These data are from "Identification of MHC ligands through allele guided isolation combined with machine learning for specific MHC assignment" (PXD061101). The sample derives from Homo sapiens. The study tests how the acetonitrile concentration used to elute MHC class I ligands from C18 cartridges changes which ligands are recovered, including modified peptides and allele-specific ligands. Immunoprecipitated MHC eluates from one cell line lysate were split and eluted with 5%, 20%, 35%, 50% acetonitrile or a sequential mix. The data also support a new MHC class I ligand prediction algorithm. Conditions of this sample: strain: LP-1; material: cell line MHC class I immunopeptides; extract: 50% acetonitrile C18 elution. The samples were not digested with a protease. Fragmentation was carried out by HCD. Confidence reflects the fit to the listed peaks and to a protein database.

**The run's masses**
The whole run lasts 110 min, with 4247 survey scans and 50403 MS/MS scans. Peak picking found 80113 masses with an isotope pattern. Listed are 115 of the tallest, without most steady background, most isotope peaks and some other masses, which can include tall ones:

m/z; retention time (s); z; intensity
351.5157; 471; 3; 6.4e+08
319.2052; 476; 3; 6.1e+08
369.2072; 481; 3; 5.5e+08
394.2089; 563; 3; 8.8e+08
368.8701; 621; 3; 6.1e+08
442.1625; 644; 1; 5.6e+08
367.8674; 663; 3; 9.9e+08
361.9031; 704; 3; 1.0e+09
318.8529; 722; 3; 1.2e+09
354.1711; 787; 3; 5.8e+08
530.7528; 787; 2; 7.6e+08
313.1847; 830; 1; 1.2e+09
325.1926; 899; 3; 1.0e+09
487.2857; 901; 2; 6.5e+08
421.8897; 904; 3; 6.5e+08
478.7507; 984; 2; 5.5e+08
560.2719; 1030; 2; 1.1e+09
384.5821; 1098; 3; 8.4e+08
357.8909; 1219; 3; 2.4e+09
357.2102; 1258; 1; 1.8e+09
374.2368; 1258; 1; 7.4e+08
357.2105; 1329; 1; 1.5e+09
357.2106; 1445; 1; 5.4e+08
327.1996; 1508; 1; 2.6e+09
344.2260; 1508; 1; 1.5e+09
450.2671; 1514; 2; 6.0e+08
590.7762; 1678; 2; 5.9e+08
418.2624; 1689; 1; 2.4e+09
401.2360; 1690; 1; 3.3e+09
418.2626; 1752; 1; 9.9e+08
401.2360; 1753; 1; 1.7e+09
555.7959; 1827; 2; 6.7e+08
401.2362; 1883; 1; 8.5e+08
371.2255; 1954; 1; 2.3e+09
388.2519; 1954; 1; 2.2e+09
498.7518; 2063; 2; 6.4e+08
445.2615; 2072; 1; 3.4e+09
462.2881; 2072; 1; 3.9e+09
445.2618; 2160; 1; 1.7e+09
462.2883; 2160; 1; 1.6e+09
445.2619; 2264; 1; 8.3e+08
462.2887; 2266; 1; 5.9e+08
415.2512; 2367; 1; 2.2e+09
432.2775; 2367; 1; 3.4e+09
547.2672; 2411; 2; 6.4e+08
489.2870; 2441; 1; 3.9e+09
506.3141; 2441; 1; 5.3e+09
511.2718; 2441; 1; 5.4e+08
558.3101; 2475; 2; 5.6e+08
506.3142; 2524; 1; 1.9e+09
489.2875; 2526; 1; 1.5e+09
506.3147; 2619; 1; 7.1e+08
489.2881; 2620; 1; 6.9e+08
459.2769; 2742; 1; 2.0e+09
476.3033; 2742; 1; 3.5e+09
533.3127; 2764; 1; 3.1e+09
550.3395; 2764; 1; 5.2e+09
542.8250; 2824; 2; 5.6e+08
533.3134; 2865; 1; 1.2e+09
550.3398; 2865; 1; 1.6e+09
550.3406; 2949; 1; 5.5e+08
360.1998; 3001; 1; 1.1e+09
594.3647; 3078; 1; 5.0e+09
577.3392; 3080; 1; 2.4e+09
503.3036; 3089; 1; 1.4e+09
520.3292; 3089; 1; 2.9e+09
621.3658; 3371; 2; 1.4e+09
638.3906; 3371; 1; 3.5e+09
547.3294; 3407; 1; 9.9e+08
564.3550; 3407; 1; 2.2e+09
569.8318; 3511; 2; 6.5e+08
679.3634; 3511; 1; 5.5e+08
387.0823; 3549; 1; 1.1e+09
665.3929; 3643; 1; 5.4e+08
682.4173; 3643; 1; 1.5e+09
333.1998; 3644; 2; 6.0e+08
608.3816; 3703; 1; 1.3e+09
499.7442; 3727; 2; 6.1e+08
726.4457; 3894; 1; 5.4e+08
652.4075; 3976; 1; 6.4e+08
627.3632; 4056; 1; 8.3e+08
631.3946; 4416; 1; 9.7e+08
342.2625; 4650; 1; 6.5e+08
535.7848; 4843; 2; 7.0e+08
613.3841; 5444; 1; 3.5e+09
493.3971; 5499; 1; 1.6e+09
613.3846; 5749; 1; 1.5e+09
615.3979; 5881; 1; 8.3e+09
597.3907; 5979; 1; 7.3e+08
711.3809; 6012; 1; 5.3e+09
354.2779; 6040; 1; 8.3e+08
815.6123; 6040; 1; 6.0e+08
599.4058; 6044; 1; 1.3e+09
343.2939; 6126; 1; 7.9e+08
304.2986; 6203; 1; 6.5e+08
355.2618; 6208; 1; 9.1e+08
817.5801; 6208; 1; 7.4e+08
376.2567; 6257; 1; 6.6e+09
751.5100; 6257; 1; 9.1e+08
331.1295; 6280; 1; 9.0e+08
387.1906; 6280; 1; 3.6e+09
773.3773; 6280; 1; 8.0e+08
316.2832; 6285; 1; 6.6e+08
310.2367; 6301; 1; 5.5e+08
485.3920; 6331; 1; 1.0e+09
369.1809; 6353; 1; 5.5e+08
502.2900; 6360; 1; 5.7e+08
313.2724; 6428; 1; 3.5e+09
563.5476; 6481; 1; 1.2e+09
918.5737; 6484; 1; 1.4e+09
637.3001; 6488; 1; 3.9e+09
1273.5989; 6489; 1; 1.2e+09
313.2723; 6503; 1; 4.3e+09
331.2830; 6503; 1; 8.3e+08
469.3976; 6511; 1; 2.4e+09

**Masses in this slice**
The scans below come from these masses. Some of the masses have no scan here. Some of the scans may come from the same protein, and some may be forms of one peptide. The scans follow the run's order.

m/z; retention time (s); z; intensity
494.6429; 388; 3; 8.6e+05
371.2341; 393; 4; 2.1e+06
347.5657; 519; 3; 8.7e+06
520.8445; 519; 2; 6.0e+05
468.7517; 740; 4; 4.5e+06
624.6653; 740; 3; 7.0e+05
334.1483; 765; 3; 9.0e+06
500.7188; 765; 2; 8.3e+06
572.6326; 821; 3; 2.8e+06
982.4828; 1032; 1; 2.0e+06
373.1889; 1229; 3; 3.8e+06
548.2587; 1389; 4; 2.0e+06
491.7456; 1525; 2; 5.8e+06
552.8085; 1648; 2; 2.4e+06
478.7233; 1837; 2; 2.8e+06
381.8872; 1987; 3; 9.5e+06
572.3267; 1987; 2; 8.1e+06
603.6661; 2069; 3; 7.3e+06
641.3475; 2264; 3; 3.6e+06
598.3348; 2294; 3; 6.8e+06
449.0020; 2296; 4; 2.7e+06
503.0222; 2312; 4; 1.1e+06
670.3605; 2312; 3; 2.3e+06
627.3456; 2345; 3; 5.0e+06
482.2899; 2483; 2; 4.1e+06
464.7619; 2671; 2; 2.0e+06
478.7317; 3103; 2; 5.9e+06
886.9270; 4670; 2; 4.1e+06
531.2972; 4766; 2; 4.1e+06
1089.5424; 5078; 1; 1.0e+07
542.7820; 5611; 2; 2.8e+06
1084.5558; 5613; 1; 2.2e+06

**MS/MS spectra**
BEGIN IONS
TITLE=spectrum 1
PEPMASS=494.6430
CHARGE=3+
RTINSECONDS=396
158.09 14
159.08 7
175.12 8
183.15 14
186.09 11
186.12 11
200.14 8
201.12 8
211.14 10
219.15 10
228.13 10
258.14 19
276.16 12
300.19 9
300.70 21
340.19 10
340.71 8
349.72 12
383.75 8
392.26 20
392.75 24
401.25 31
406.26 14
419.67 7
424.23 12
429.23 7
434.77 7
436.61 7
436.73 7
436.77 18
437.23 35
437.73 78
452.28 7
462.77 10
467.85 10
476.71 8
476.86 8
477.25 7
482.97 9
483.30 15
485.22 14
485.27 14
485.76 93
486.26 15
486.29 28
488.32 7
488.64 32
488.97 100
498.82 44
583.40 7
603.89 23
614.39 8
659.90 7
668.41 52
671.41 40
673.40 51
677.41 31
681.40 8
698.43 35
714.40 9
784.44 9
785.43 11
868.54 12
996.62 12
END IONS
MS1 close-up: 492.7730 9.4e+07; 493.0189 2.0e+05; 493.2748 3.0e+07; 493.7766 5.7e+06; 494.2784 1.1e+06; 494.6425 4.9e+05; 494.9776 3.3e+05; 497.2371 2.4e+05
Putative peptide: KLRGKDIGKPIEK
Confidence in the match: secure, 99%
Also possible: nothing close
From: Endothelial differentiation-related factor 1 (EDF1, O60869)
Peak identities:
183.15,int. PI-CO
186.12,int. GK
211.14,int. PI
258.14,y2-H2O+
276.16,y2+
340.19,int. PIE
340.71,b6-H2O++
349.72,b6++
392.75,y7++
406.26,b7++
434.77,b8++
486.29,y4+
488.64,precursor-H2O+++
488.97,precursor-NH3+++
498.82,b9++
583.40,b5+
603.89,b11++
614.39,y5+
659.90,b12-NH3++
668.41,b12++
671.41,y6+
677.41,y12++
681.40,b6-NH3+
698.43,b6+
868.54,b8+
996.62,b9+

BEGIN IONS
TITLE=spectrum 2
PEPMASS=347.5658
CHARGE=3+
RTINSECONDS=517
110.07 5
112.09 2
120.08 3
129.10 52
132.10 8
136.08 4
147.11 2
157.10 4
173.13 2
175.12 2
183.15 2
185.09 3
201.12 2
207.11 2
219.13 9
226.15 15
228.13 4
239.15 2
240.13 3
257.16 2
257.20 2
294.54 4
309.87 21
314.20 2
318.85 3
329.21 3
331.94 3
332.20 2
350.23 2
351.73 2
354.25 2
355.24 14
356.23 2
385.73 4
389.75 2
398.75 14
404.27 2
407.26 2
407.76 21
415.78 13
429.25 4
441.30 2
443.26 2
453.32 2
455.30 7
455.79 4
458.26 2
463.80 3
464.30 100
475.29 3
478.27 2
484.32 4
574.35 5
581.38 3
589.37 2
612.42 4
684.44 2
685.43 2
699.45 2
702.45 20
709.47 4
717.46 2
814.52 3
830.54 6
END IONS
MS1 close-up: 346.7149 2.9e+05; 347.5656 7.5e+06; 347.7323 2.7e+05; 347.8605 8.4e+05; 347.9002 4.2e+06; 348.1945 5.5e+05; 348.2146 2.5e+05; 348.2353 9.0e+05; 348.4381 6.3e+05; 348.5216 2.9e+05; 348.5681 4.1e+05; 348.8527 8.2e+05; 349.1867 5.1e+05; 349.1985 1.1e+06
Putative peptide: IPKKVQKSL
Confidence in the match: secure, 99%
Also possible: nothing close
From: Transmembrane protein 214 (TMEM214, Q6NUQ4)
Peak identities:
132.10,y1+
183.15,a2+
201.12,y2-H2O+
219.13,y2+
226.15,int. PK
228.13,int. VQ
257.16,int. QK
257.20,int. KK
309.87,y8+++
351.73,y6++
354.25,int. PKK
356.23,int. KVQ
407.26,y7-NH3++
415.78,y7++
443.26,int. VQKS
453.32,int. PKKV
455.30,b8++
455.79,y8-NH3++
458.26,y4-NH3+
464.30,y8++
475.29,y4+
484.32,int. KKVQ
574.35,y5+
581.38,int. PKKVQ
684.44,y6-H2O+
685.43,y6-NH3+
702.45,y6+
709.47,int. PKKVQK
830.54,y7+

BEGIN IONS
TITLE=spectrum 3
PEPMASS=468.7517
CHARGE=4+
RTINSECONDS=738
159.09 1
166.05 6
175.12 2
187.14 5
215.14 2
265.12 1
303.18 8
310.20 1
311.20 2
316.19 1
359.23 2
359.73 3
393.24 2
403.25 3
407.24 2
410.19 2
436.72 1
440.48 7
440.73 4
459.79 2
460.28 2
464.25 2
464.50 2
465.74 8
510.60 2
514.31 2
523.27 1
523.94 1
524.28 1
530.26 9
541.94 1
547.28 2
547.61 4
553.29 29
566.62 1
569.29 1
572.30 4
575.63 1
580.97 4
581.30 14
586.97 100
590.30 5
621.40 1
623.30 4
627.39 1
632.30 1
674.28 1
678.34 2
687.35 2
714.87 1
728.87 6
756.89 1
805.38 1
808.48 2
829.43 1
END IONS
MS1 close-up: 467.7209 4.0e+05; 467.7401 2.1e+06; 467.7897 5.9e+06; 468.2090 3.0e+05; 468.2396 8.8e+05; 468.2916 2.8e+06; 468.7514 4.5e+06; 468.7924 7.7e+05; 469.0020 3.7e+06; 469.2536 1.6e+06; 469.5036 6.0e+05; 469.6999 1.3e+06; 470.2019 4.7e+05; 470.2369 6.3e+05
Putative peptide: ITQRKWEAAREAEQR
Confidence in the match: secure, 99%
Also possible: nothing close
From: HLA class I histocompatibility antigen, B alpha chain (HLA-B, P01889)
Peak identities:
159.09,imm W
175.12,y1+
187.14,a2+
215.14,b2+
303.18,y2+
407.24,b6++
440.48,y14++++
440.73,y14++++ isotope
464.25,precursor-H2O++++
464.50,precursor-NH3++++
465.74,y8++
510.60,y12+++
514.31,int. TQRK
523.94,b13+++
524.28,b13+++ isotope
530.26,y9++
553.29,y13+++
566.62,b14+++
586.97,y14+++
623.30,y10++
627.39,b5+
632.30,y5+
678.34,y11-H2O++
687.35,y11++
756.89,y12-NH3++
829.43,y13++

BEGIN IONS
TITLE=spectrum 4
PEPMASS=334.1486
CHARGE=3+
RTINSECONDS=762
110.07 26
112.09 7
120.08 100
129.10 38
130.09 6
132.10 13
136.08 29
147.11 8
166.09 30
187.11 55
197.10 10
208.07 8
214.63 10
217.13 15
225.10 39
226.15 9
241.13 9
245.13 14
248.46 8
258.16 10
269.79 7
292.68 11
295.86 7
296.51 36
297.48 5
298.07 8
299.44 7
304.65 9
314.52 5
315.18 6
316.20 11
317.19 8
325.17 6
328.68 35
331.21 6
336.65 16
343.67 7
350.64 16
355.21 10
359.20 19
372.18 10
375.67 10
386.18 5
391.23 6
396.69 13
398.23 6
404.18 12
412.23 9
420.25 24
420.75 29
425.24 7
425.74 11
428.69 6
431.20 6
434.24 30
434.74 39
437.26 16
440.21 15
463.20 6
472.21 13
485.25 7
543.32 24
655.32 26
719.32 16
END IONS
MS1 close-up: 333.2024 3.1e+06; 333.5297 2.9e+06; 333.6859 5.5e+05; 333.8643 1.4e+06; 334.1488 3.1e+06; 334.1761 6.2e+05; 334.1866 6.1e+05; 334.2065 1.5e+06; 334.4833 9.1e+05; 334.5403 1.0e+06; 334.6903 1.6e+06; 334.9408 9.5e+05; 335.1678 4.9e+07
Putative peptide: GSHSM[Oxidation]RYF
Confidence in the match: secure, 99%
Also possible: nothing close
From: HLA class I histocompatibility antigen, B alpha chain (HLA-B, P01889) (or a close relative)
Peak identities:
110.07,imm H
112.09,imm R-NH3
120.08,imm F
136.08,imm Y
166.09,y1+
336.65,b6++
396.69,y6-CH4SO++
428.69,y6++
440.21,y7-CH4SO++
463.20,y7-H2O++
472.21,y7++
485.25,y3+
655.32,y5-CH4SO+
719.32,y5+

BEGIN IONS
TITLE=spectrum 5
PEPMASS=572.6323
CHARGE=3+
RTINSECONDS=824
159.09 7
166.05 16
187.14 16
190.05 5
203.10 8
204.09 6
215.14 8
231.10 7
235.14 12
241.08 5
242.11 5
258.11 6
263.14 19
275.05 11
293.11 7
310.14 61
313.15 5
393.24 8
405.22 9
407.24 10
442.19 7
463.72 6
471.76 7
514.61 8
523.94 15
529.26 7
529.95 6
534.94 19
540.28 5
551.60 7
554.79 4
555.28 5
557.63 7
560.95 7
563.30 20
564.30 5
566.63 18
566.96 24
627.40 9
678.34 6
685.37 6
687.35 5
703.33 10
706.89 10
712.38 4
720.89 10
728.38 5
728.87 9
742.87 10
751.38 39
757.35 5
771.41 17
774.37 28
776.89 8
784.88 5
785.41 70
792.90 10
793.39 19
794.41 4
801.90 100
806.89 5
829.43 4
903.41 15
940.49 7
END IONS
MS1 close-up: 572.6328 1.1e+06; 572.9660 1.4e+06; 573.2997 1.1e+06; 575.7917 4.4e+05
Compared with scan 3, the neutral mass is about 156.10 Da lighter. Shared peaks include scan 3's b2+, b5+ and b6++. Shifted by that mass, divided by the ion's charge: scan 3's y13++ to 751.38 (y12++ here), y14+++ to 534.94 (y13+++ here).
Putative peptide: ITQRKWEAAREAEQ
Confidence in the match: secure, 99%
Also possible: nothing close
From: HLA class I histocompatibility antigen, B alpha chain (HLA-B, P01889)
Peak identities:
159.09,imm W
187.14,a2+
215.14,b2+
258.11,y2-H2O+
407.24,b6++
471.76,b7++
534.94,y13+++
566.63,precursor-H2O+++
566.96,precursor-NH3+++
627.40,b5+
678.34,y11-H2O++
685.37,b11++
687.35,y11++
703.33,y6+
712.38,b12-NH3++
720.89,b12++
742.87,y12-NH3++
751.38,y12++
757.35,y7-NH3+
774.37,y7+
776.89,b13-NH3++
785.41,b13++
792.90,y13-H2O++
793.39,y13-NH3++
801.90,y13++
903.41,y8+

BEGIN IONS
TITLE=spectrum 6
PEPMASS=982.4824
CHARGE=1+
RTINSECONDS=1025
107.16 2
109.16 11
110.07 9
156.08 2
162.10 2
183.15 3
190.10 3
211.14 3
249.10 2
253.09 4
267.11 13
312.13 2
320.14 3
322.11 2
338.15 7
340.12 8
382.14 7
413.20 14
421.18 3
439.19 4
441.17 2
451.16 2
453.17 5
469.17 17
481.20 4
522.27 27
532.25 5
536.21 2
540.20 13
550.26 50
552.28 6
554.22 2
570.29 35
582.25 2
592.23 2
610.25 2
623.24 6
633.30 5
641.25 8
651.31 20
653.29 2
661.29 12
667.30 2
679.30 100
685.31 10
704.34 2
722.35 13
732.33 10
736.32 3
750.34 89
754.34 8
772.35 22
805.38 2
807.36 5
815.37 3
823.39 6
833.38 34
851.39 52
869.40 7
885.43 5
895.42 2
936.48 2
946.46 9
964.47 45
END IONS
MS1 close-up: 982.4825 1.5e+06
Putative peptide: PISDHEATL
Confidence in the match: uncertain, 50%
Also possible: PLSDHEATL - uncertain, 50%
From: HLA class I histocompatibility antigen, B alpha chain (HLA-B, P01889) (or a close relative)
Peak identities (top candidate):
110.07,imm H
183.15,a2+
211.14,b2+
249.10,int. HE-H2O
253.09,int. DH
267.11,int. HE
320.14,int. HEA-H2O
322.11,int. SDH-H2O
338.15,int. HEA
340.12,int. SDH
382.14,int. DHE
413.20,b4+
439.19,int. HEAT
453.17,int. DHEA
469.17,int. SDHE
522.27,a5+
532.25,b5-H2O+
550.26,b5+
552.28,y5-H2O+
570.29,y5+
651.31,a6+
661.29,b6-H2O+
667.30,y6-H2O+
679.30,b6+
685.31,y6+
722.35,a7+
732.33,b7-H2O+
750.34,b7+
754.34,y7-H2O+
772.35,y7+
823.39,a8+
833.38,b8-H2O+
851.39,b8+
885.43,y8+
964.47,precursor-H2O+

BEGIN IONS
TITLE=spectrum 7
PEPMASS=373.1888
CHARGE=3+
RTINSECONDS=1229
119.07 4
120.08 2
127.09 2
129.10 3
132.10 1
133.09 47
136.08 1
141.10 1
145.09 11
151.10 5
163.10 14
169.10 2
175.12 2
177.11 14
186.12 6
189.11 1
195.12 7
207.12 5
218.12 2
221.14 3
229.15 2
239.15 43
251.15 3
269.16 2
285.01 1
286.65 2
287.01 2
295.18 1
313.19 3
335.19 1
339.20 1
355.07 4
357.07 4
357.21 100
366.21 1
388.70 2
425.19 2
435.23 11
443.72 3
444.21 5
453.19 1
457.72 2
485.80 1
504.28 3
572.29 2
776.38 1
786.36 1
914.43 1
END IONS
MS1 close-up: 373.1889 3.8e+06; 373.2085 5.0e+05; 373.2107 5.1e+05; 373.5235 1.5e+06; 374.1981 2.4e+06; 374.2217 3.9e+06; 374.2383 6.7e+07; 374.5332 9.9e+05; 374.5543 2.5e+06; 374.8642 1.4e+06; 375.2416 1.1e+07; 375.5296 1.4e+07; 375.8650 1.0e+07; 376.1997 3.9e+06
Putative peptide: NVQGFHPYR
Confidence in the match: probable, 90%
Also possible: nothing close
From: DAZ-associated protein 1 (DAZAP1, Q96EP5)
Peak identities:
120.08,imm F
136.08,imm Y
175.12,y1+
186.12,a2+
218.12,y3++
286.65,y4++
388.70,y6++
435.23,y3+
444.21,y7-NH3++
572.29,y4+
776.38,y6+

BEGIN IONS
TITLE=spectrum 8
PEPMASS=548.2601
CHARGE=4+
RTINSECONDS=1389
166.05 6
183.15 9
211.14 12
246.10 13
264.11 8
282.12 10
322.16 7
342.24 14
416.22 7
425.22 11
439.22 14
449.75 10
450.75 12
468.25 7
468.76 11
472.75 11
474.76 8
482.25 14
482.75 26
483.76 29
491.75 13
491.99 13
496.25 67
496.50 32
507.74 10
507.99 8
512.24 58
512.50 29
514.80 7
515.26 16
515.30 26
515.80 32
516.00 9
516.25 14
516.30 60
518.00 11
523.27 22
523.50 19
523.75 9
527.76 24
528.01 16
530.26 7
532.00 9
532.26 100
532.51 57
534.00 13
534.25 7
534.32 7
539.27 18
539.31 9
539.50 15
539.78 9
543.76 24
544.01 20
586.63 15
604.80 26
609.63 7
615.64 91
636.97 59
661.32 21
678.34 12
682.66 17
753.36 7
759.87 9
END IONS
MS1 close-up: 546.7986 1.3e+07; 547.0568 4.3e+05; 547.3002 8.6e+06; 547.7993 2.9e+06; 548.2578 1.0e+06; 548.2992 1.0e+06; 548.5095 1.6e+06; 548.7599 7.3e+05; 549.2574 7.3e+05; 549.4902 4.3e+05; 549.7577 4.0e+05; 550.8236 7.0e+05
Putative peptide: GSHSM[Oxidation]RYFYTSVSRPGRGE
Confidence in the match: probable, 90%
Also possible: nothing close
From: HLA class I histocompatibility antigen, B alpha chain (HLA-B, P01889)
Peak identities:
264.11,b3-H2O+
282.12,b3+
472.75,y9++
512.24,y17++++
512.50,y17++++ isotope
515.26,y5+
523.27,y10++
532.26,precursor-CH4SO++++
532.51,precursor-CH4SO++++ isotope
534.00,y18++++
534.25,y18++++ isotope
543.76,precursor-H2O++++
544.01,precursor-NH3++++
604.80,y11++
636.97,y16+++
678.34,y12++
682.66,y17+++
759.87,y13++

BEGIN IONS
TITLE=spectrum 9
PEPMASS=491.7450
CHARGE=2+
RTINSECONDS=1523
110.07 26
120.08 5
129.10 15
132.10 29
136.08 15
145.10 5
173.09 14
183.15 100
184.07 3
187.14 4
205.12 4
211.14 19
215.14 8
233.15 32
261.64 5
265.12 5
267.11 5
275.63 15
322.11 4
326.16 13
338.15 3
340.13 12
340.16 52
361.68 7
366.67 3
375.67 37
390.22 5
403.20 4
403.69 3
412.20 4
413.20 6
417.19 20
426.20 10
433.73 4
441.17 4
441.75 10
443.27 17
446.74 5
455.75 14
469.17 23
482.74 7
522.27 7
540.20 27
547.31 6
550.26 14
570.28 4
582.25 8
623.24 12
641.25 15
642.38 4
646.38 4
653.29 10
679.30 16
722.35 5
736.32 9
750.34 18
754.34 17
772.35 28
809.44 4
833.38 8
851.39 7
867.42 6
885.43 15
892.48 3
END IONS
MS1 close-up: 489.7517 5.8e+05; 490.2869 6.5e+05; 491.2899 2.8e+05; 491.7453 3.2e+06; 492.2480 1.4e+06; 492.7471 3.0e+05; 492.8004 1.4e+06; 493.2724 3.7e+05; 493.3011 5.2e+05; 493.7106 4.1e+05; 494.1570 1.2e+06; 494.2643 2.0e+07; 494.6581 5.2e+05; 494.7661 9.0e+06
Putative peptide: PISDHEATL
Confidence in the match: uncertain, 50%
Also possible: PLSDHEATL - uncertain, 50%
From: HLA class I histocompatibility antigen, B alpha chain (HLA-B, P01889) (or a close relative)
Peak identities (top candidate):
110.07,imm H
132.10,y1+
145.10,int. AT-CO
173.09,int. AT
183.15,a2+
211.14,b2+
215.14,y2-H2O+
233.15,y2+
267.11,int. HE
275.63,b5++
322.11,int. SDH-H2O
338.15,int. HEA
340.13,int. SDH
340.16,b6++
366.67,b7-H2O++
375.67,b7++
413.20,b4+
417.19,b8-H2O++
426.20,b8++
469.17,int. SDHE
482.74,precursor-H2O++
522.27,a5+
550.26,b5+
570.28,y5+
679.30,b6+
722.35,a7+
750.34,b7+
754.34,y7-H2O+
772.35,y7+
833.38,b8-H2O+
851.39,b8+
867.42,y8-H2O+
885.43,y8+

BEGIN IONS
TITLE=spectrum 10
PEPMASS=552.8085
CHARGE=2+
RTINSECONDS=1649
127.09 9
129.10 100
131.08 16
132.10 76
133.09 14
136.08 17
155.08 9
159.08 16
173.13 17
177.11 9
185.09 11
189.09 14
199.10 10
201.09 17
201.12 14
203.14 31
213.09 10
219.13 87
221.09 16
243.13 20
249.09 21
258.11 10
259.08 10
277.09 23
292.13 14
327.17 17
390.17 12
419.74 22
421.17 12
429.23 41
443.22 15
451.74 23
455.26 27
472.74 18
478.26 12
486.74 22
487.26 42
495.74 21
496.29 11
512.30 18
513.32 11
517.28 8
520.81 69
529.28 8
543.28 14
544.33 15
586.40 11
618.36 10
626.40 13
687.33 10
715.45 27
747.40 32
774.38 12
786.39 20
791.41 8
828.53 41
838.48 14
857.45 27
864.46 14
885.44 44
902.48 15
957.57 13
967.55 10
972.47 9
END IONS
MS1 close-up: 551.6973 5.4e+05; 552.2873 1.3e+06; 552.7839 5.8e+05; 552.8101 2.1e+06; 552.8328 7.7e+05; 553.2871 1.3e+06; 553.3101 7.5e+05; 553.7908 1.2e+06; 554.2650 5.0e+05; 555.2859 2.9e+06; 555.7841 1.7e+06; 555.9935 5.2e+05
Putative peptide: M[Oxidation]ELERVKAL
Confidence in the match: secure, 99%
Also possible: nothing close
From: Bifunctional apoptosis regulator (BFAR, Q9NZS9)
Peak identities:
132.10,y1+
203.14,y2+
213.09,b2-CH4SO+
249.09,a2+
259.08,b2-H2O+
277.09,b2+
390.17,b3+
443.22,b7-NH3++
451.74,b7++
478.26,b8-H2O++
487.26,b8++
513.32,int. ERVK
520.81,precursor-CH4SO++
586.40,y5+
715.45,y6+
774.38,b6+
828.53,y7+
838.48,b7-CH4SO+
885.44,b7-NH3+
902.48,b7+
957.57,y8+

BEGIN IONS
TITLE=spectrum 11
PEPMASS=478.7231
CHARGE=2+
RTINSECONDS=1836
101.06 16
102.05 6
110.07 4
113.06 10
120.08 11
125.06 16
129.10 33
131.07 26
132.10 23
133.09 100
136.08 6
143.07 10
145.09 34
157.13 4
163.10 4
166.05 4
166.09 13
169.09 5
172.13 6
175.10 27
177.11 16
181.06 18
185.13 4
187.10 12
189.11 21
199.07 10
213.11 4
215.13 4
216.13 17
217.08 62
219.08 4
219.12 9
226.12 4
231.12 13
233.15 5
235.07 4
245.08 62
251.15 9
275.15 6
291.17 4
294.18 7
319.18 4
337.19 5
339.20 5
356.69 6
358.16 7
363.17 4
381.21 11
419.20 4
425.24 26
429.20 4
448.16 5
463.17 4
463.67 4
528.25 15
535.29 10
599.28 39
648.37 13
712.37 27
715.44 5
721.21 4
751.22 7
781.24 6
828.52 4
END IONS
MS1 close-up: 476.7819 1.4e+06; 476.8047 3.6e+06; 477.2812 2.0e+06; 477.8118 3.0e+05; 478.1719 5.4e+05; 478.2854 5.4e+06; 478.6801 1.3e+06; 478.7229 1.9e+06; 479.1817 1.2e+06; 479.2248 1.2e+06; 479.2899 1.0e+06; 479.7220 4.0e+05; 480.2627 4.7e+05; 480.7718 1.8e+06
Putative peptide: DELAM[Oxidation]SKF
Confidence in the match: secure, 99%
Also possible: nothing close
From: Leucine-rich repeat-containing protein 14B (LRRC14B, A6NHZ5)
Peak identities:
102.05,imm E
120.08,imm F
166.09,y1+
217.08,a2+
245.08,b2+
294.18,y2+
356.69,y6++
358.16,b3+
363.17,int. M[Oxidation]SK
381.21,y3+
419.20,int. LAM[Oxidation]S
429.20,b4+
528.25,y4+
535.29,y5-CH4SO+
599.28,y5+
648.37,y6-CH4SO+
712.37,y6+

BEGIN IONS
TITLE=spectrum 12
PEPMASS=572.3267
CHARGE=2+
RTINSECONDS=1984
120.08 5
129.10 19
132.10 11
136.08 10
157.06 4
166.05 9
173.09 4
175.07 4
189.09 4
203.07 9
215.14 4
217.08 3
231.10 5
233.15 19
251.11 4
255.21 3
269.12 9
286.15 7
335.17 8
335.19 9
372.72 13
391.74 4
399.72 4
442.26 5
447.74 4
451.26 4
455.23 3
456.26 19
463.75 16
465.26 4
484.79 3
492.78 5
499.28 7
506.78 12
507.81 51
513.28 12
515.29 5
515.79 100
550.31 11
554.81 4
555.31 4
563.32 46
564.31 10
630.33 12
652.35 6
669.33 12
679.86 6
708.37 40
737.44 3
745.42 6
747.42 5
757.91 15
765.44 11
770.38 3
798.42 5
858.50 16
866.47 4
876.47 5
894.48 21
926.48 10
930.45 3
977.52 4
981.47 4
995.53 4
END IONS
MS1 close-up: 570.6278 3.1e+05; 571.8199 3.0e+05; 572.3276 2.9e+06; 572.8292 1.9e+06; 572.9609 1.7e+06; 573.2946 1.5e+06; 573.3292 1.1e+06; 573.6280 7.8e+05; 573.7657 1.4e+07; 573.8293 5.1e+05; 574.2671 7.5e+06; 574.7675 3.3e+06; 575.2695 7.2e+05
Putative peptide: ERLNRLETL
Confidence in the match: secure, 99%
Also possible: nothing close
From: Myomegalin (PDE4DIP, Q5VU43)
Peak identities:
132.10,y1+
215.14,y2-H2O+
231.10,int. ET
233.15,y2+
269.12,b2-NH3+
286.15,b2+
335.19,b5++
391.74,b6++
447.74,b7-NH3++
456.26,b7++
506.78,b8++
507.81,y8++
513.28,b4+
563.32,precursor-H2O++
652.35,b5-NH3+
745.42,y6+
765.44,b6-NH3+
858.50,y7+
894.48,b7-NH3+
995.53,b8-NH3+

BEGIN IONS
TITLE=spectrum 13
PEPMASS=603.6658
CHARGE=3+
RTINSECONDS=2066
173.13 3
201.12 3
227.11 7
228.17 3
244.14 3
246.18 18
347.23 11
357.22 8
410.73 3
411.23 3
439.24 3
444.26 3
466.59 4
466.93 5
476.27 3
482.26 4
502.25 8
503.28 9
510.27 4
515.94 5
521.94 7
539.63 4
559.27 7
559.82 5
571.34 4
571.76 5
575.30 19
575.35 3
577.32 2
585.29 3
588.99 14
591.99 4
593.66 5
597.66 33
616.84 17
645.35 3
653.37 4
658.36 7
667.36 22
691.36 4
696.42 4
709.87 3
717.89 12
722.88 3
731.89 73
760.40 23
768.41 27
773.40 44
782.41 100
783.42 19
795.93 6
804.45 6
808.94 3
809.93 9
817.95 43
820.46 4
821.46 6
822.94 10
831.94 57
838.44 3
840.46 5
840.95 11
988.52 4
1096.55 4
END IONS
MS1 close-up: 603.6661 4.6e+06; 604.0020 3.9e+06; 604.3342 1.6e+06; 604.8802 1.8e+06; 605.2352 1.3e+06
Putative peptide: SRTVIRYELNTETVK
Confidence in the match: secure, 99%
Also possible: nothing close
From: Myocilin (MYOC, Q99972)
Peak identities:
173.13,int. TV-CO
201.12,int. TV
227.11,b2-NH3+
228.17,y2-H2O+
244.14,b2+
246.18,y2+
347.23,y3+
357.22,b6++
444.26,b4+
476.27,y4+
503.28,b8++
559.82,b9++
577.32,y5+
597.66,precursor-H2O+++
616.84,b10++
658.36,b11-H2O++
667.36,b11++
691.36,y6+
696.42,b6-NH3+
722.88,b12-H2O++
731.89,b12++
773.40,b13-H2O++
782.41,b13++
783.42,y13++
804.45,y7+
822.94,b14-H2O++
831.94,b14++
988.52,b8-NH3+
1096.55,y9+

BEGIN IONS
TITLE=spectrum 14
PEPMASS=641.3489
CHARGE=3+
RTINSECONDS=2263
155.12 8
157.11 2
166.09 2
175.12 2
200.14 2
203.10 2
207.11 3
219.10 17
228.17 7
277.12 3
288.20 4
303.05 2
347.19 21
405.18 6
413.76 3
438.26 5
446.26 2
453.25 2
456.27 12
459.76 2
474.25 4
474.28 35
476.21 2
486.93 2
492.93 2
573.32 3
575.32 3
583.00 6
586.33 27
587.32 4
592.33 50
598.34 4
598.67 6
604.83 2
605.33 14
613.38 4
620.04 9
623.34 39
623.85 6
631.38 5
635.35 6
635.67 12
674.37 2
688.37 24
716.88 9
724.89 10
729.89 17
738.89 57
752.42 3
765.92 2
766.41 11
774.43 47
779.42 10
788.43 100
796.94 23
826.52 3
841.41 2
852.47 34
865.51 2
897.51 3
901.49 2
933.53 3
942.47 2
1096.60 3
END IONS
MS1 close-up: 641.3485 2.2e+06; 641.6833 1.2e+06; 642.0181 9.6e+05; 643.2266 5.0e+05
Putative peptide: RTVIRYELNTETVKAE
Confidence in the match: probable, 90%
Also possible: nothing close
From: Myocilin (MYOC, Q99972)
Peak identities:
200.14,int. KA
219.10,y2+
228.17,int. VK
347.19,y3+
446.26,y4+
459.76,b7++
573.32,b9++
623.85,b10++
635.35,precursor-H2O+++
635.67,precursor-NH3+++
688.37,b11++
729.89,b12-H2O++
738.89,b12++
779.42,b13-H2O++
788.43,b13++
852.47,b14++
901.49,b7-NH3+

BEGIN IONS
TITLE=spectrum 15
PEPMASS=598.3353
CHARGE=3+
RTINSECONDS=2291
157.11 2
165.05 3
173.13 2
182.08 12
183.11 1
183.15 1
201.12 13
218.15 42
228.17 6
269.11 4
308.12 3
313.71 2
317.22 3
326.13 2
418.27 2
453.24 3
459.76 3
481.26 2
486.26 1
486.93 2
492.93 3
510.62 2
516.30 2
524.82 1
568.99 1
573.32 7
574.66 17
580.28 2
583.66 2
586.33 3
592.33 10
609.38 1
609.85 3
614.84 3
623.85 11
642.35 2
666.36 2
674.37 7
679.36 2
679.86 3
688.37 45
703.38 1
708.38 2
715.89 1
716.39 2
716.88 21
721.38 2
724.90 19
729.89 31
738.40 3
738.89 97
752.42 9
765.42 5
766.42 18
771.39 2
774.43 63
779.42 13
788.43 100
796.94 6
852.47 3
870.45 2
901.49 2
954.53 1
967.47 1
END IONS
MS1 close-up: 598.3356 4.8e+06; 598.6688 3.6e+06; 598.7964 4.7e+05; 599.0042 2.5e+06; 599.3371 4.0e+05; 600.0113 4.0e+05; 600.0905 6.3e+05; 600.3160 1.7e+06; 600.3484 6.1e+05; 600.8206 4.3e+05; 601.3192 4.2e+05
Relative to scan 14, the neutral mass is about 129.04 Da lighter. Shared peaks include scan 14's b7++, b9++, b10++, b11++, b12++ and b13++. Moved by the same mass: scan 14's y3+ to 218.15 (y2+ here), y4+ to 317.22 (y3+ here).
Putative peptide: RTVIRYELNTETVKA
Confidence in the match: secure, 99%
Also possible: nothing close
From: Myocilin (MYOC, Q99972)
Peak identities:
201.12,y2-NH3+
218.15,y2+
228.17,int. VK
313.71,b5++
317.22,y3+
418.27,y4+
459.76,b7++
516.30,b8++
573.32,b9++
592.33,precursor-H2O+++
609.38,b5-NH3+
614.84,b10-H2O++
623.85,b10++
679.36,b11-H2O++
679.86,b11-NH3++
688.37,b11++
729.89,b12-H2O++
738.89,b12++
779.42,b13-H2O++
788.43,b13++
901.49,b7-NH3+

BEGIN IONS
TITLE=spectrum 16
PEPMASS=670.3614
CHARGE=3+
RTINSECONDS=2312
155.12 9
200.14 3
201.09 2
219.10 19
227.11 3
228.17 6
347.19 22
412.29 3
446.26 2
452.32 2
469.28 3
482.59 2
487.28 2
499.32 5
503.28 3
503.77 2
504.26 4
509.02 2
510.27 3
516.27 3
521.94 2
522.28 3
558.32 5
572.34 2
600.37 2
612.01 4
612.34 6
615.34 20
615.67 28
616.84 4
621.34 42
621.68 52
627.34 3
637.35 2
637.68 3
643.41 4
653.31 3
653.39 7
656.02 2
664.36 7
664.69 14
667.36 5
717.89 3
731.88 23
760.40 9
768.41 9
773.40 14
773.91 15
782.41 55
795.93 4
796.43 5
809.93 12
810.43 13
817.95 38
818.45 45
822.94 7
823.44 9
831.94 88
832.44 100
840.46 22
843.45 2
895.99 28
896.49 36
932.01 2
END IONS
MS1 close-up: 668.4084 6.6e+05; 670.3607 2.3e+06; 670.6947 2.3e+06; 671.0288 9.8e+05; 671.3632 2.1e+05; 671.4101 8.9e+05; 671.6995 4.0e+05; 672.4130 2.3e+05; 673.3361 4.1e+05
Relative to scan 14, the neutral mass is about 87.04 Da heavier. The peaks in common include that scan's y2+, y3+ and y4+. Moved by the same mass, divided by the ion's charge: scan 14's b7++ to 503.28 (b8++ here), b9++ to 616.84 (b10++ here), b10++ to 667.36 (b11++ here), b11++ to 731.88 (b12++ here), b12++ to 782.41 (b13++ here).
Putative peptide: SRTVIRYELNTETVKAE
Confidence in the match: probable, 90%
Also possible: nothing close
From: Myocilin (MYOC, Q99972)
Peak identities:
201.09,y2-H2O+
219.10,y2+
227.11,b2-NH3+
347.19,y3+
446.26,y4+
503.28,b8++
616.84,b10++
664.36,precursor-H2O+++
664.69,precursor-NH3+++
667.36,b11++
731.88,b12++
773.40,b13-H2O++
773.91,b13-H2O++ isotope
782.41,b13++
822.94,b14-H2O++
823.44,b14-H2O++ isotope
831.94,b14++
832.44,b14++ isotope
895.99,b15++
896.49,b15++ isotope

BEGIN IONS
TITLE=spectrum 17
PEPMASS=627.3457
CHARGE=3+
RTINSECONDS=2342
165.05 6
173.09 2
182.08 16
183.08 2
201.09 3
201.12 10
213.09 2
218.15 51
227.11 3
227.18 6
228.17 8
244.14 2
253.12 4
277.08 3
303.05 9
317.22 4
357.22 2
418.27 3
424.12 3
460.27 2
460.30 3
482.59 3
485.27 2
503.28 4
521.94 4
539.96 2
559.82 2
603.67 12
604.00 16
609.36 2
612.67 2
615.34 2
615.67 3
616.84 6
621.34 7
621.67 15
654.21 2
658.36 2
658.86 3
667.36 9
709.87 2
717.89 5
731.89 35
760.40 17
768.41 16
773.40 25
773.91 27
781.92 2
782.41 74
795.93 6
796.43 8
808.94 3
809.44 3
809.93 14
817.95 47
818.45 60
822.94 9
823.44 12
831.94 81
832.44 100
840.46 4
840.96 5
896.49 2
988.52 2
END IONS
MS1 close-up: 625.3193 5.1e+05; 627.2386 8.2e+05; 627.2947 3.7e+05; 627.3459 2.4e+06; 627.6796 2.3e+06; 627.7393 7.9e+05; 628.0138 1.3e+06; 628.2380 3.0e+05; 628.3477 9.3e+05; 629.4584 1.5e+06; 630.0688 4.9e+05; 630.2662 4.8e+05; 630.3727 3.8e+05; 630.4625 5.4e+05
Compared with scan 13, this peptide measures about 71.04 Da heavier. Recurring here: that scan's b6++, b8++, b9++, b10++, b11++, b12++, b13++ and b14++. Shifted by that mass: that scan's y2+ to 317.22 (y3+ here), y3+ to 418.27 (y4+ here).
Putative peptide: SRTVIRYELNTETVKA
Confidence in the match: secure, 99%
Also possible: nothing close
From: Myocilin (MYOC, Q99972)
Peak identities:
201.12,y2-NH3+
218.15,y2+
227.11,b2-NH3+
228.17,int. VK
244.14,b2+
317.22,y3+
357.22,b6++
418.27,y4+
503.28,b8++
559.82,b9++
616.84,b10++
621.34,precursor-H2O+++
621.67,precursor-NH3+++
658.36,b11-H2O++
658.86,b11-H2O++ isotope
667.36,b11++
731.89,b12++
773.40,b13-H2O++
773.91,b13-H2O++ isotope
782.41,b13++
822.94,b14-H2O++
823.44,b14-H2O++ isotope
831.94,b14++
832.44,b14++ isotope
988.52,b8-NH3+

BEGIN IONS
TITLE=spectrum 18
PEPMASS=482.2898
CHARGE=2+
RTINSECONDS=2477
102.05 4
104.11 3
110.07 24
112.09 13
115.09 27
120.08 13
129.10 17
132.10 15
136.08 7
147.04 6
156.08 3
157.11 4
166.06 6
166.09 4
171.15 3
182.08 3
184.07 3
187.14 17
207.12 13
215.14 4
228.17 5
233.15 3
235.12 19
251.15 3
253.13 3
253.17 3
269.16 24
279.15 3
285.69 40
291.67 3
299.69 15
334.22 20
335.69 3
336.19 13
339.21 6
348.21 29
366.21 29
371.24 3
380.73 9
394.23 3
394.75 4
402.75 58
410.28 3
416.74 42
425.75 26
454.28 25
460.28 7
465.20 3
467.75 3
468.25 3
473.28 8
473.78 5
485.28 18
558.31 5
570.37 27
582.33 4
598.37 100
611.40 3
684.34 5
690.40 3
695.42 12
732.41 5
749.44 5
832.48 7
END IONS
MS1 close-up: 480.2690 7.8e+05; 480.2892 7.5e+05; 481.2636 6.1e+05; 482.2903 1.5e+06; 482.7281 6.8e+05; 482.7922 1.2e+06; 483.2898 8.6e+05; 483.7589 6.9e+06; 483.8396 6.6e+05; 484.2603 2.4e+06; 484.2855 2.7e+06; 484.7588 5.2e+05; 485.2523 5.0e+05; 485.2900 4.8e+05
Putative peptide: TIRNIPHL
Confidence in the match: secure, 99%
Also possible: nothing close
From: HAUS augmin-like complex subunit 2 (HAUS2, Q9NVX0)
Peak identities:
110.07,imm H
112.09,imm R-NH3
132.10,y1+
187.14,a2+
207.12,int. PH-CO
215.14,b2+
235.12,int. PH
251.15,y2-H2O+
269.16,y2+
299.69,b5++
339.21,b6-H2O++
348.21,b6++
366.21,y3+
371.24,b3+
416.74,b7++
468.25,b4-NH3+
473.28,precursor-H2O++
473.78,precursor-NH3++
485.28,b4+
570.37,a5+
598.37,b5+
695.42,b6+
732.41,y6-NH3+
749.44,y6+
832.48,b7+

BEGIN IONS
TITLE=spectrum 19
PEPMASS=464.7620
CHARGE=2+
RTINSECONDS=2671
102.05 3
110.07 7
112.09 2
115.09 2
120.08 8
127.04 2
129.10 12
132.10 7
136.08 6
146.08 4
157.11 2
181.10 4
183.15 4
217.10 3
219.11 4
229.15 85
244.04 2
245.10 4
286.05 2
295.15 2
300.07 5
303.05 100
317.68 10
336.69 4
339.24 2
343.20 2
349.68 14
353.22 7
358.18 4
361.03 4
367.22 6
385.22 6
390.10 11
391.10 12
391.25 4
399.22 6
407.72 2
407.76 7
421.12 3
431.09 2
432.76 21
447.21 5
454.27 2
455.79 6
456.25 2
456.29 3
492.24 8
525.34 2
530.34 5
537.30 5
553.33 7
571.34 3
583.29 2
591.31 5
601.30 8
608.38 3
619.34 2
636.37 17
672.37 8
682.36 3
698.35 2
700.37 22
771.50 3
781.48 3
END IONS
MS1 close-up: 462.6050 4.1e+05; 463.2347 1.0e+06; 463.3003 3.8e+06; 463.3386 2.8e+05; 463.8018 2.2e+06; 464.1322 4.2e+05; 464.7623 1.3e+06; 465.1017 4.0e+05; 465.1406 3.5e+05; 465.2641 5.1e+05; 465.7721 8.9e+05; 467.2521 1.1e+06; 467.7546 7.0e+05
Putative peptide: M[Oxidation]PLKDVPL
Confidence in the match: secure, 99%
Also possible: nothing close
From: GON-4-like protein (GON4L, Q3T8J9)
Peak identities:
132.10,y1+
181.10,b2-CH4SO+
217.10,a2+
229.15,y2+
245.10,b2+
339.24,int. PLK
343.20,int. KDV
358.18,b3+
391.25,y7++
399.22,b7++
432.76,precursor-CH4SO++
454.27,int. PLKD
456.25,precursor-NH3++
537.30,b5-CH4SO+
553.33,y5-H2O+
571.34,y5+
583.29,b5-H2O+
601.30,b5+
636.37,b6-CH4SO+
672.37,a6+
682.36,b6-H2O+
700.37,b6+
781.48,y7+

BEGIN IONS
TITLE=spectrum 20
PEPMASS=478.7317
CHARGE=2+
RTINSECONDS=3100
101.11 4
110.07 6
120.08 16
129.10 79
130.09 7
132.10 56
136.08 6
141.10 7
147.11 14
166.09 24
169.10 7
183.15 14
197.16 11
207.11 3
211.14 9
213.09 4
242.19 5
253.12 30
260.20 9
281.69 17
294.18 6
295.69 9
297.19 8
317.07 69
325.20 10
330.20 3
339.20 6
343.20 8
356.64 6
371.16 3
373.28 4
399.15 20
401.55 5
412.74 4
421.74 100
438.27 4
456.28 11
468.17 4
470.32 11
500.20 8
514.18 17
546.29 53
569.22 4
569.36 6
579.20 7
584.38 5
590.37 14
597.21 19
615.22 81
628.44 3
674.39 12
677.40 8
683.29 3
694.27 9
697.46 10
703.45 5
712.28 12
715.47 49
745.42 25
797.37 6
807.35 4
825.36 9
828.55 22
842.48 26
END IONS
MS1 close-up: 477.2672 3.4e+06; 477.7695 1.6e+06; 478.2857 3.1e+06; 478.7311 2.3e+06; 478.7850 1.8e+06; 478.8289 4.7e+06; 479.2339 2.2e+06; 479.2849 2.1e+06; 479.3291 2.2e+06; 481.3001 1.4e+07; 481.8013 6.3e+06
Putative peptide: TPDGEDPLL
Confidence in the match: secure, 99%
Also possible: nothing close
From: Leucine-rich repeat-containing protein 14B (LRRC14B, A6NHZ5)
Peak identities:
132.10,y1+
371.16,b4+
500.20,b5+
597.21,b6-H2O+
615.22,b6+
694.27,b7-H2O+
712.28,b7+
797.37,a8+
807.35,b8-H2O+
825.36,b8+
Apparently also in the isolation window: KISALALLK, 2+, precursor 478.83. Ions: y1+ 147.11, b2+ 242.19, y2+ 260.20, y3+ 373.28, b6+ 584.38, y6+ 628.44, b7+ 697.46, y7+ 715.47, y8+ 828.55

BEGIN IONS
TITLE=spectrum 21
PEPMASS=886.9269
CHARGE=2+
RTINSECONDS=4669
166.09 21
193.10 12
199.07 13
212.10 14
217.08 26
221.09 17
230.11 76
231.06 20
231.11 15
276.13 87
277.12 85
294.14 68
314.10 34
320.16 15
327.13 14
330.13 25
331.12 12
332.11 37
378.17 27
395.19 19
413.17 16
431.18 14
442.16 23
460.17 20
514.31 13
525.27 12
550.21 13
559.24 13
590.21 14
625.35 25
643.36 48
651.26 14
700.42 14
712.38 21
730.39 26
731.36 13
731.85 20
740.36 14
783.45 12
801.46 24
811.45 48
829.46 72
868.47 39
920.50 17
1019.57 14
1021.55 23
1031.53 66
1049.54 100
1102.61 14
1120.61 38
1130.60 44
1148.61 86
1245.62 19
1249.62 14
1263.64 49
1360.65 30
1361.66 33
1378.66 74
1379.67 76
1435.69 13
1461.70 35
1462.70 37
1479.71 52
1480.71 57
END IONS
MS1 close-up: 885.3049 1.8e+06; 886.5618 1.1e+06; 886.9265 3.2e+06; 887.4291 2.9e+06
Putative peptide: EPRFISVGYVDDTQF
Confidence in the match: secure, 99%
Also possible: nothing close
From: HLA class I histocompatibility antigen, B alpha chain (HLA-B, P01889) (or a close relative)
Peak identities:
166.09,y1+
193.10,int. GY-CO
199.07,int. DT-H2O
212.10,int. TQ-H2O
217.08,int. DT
221.09,int. GY
230.11,int. TQ
231.06,int. DD
276.13,y2-H2O+
277.12,y2-NH3+
294.14,y2+
314.10,int. DDT-H2O
320.16,int. VGY
330.13,int. VDD
332.11,int. DDT
378.17,y3-NH3+
395.19,y3+
431.18,int. VDDT
460.17,int. DDTQ
514.31,int. PRFI
525.27,b9++
625.35,b5-H2O+
643.36,b5+
700.42,int. PRFISV
712.38,b6-H2O+
730.39,b6+
740.36,b13++
801.46,a7+
811.45,b7-H2O+
829.46,b7+
868.47,b8-H2O+
1021.55,a9+
1031.53,b9-H2O+
1049.54,b9+
1120.61,a10+
1130.60,b10-H2O+
1148.61,b10+
1245.62,b11-H2O+
1263.64,b11+
1360.65,b12-H2O+
1361.66,b12-H2O+ isotope
1378.66,b12+
1379.67,b12+ isotope
1461.70,b13-H2O+
1462.70,b13-H2O+ isotope
1479.71,b13+
1480.71,b13+ isotope

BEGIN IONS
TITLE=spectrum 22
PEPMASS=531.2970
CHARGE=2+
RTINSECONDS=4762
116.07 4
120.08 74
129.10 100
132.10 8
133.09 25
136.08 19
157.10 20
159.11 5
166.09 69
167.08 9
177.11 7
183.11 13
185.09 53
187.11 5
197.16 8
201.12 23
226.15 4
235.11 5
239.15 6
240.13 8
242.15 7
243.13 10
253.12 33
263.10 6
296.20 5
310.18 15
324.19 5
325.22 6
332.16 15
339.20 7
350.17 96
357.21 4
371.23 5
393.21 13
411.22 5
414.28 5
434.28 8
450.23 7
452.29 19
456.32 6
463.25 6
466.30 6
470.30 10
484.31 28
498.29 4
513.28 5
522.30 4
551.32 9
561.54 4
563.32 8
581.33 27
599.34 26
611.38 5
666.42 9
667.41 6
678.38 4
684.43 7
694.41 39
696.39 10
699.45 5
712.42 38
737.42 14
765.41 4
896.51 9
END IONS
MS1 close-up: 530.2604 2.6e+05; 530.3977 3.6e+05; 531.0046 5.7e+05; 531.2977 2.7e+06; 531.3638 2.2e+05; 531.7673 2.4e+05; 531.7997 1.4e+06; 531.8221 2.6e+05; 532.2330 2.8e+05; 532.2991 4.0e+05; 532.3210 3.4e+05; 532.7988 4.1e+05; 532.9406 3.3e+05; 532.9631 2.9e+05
Putative peptide: EVKLEIPSF
Confidence in the match: secure, 99%
Also possible: nothing close
From: 5'-3' DNA helicase ZGRF1 (ZGRF1, Q86YA3)
Peak identities:
120.08,imm F
157.10,int. PS-CO
166.09,y1+
167.08,int. PS-H2O
185.09,int. PS
201.12,a2+
235.11,y2-H2O+
243.13,int. LE
253.12,y2+
332.16,y3-H2O+
339.20,b3-H2O+
350.17,y3+
357.21,b3+
371.23,int. KLE
452.29,b4-H2O+
463.25,y4+
470.30,b4+
484.31,int. KLEI
581.33,b5-H2O+
599.34,b5+
684.43,a6+
694.41,b6-H2O+
712.42,b6+
896.51,b8+

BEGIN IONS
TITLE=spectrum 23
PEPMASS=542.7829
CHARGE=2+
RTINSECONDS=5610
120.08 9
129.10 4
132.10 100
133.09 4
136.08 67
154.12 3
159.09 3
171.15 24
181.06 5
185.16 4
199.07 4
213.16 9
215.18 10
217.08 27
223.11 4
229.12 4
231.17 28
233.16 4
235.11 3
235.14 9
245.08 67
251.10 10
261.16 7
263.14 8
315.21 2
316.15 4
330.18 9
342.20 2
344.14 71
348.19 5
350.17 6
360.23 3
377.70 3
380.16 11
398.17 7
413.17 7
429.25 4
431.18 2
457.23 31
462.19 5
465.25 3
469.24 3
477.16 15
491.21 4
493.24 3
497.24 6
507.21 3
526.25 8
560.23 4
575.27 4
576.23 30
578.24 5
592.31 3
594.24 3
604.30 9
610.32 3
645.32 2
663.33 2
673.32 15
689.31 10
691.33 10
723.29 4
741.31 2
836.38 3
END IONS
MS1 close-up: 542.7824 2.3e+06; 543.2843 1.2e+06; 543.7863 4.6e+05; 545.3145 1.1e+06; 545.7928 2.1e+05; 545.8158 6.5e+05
Putative peptide: DEVIFSYVL
Confidence in the match: secure, 99%
Also possible: nothing close
From: CUE domain-containing protein 2 (CUEDC2, Q9H467)
Peak identities:
120.08,imm F
132.10,y1+
136.08,imm Y
213.16,y2-H2O+
217.08,a2+
223.11,int. SY-CO
229.12,int. EV
231.17,y2+
233.16,int. IF-CO
235.11,int. FS
235.14,int. YV-CO
245.08,b2+
251.10,int. SY
261.16,int. IF
263.14,int. YV
316.15,a3+
330.18,int. IFS-H2O
342.20,int. EVI
344.14,b3+
348.19,int. IFS
350.17,int. SYV
360.23,int. VIF
380.16,int. FSY-H2O
398.17,int. FSY
457.23,b4+
497.24,int. FSYV
604.30,b5+
610.32,y5-H2O+
663.33,a6+
673.32,b6-H2O+
691.33,b6+
836.38,b7-H2O+

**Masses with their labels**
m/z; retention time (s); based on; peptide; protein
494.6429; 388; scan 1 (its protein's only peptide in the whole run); KLRGKDIGKPIEK; EDF1 (rests on one peptide)
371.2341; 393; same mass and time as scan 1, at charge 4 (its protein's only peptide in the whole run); KLRGKDIGKPIEK; EDF1 (rests on one peptide)
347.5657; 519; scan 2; IPKKVQKSL; TMEM214
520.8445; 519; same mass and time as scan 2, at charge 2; IPKKVQKSL; TMEM214
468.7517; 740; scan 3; ITQRKWEAAREAEQR; HLA-B
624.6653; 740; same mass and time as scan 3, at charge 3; ITQRKWEAAREAEQR; HLA-B
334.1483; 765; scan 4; GSHSM[Oxidation]RYF; HLA-B (or a close relative)
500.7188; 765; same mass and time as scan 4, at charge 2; GSHSM[Oxidation]RYF; HLA-B (or a close relative)
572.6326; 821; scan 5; ITQRKWEAAREAEQ; HLA-B
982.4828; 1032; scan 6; PISDHEATL (I or L uncertain); HLA-B (or a close relative)
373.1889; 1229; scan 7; NVQGFHPYR; DAZAP1
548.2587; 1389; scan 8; GSHSM[Oxidation]RYFYTSVSRPGRGE; HLA-B
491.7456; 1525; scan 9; PISDHEATL (I or L uncertain); HLA-B (or a close relative)
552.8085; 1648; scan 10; M[Oxidation]ELERVKAL; BFAR
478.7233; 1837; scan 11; DELAM[Oxidation]SKF; LRRC14B
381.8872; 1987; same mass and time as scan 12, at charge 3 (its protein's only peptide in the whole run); ERLNRLETL; PDE4DIP (rests on one peptide)
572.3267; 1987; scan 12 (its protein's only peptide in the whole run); ERLNRLETL; PDE4DIP (rests on one peptide)
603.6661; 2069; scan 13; SRTVIRYELNTETVK; MYOC
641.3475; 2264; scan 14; RTVIRYELNTETVKAE; MYOC
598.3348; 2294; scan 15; RTVIRYELNTETVKA; MYOC
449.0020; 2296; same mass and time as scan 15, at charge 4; RTVIRYELNTETVKA; MYOC
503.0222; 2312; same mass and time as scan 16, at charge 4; SRTVIRYELNTETVKAE; MYOC
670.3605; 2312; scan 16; SRTVIRYELNTETVKAE; MYOC
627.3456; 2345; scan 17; SRTVIRYELNTETVKA; MYOC
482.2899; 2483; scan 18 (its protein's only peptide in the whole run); TIRNIPHL; HAUS2 (rests on one peptide)
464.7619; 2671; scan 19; M[Oxidation]PLKDVPL; GON4L
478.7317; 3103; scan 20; TPDGEDPLL; LRRC14B
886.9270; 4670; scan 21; EPRFISVGYVDDTQF; HLA-B (or a close relative)
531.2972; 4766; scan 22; EVKLEIPSF; ZGRF1
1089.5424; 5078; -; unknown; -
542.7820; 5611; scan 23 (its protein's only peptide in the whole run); DEVIFSYVL; CUEDC2 (rests on one peptide)
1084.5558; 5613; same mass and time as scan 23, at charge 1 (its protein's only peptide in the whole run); DEVIFSYVL; CUEDC2 (rests on one peptide)

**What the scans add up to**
- Scans 3, 4, 5, 6, 8, 9 and 21: 6 peptides of HLA class I histocompatibility antigen, B alpha chain (HLA-B, P01889). These scans cover residues 25-57, 166-180 and 217-225 of its 362 residues. 3 of the peptides could also come from a close relative.
- Scans 11 and 20: 2 peptides of Leucine-rich repeat-containing protein 14B (LRRC14B, A6NHZ5). These scans cover residues 260-268 and 439-446 of its 514 residues.
- Scans 13, 14, 15, 16 and 17: 5 peptides of Myocilin (MYOC, Q99972). These scans cover residues 341-357 of its 504 residues.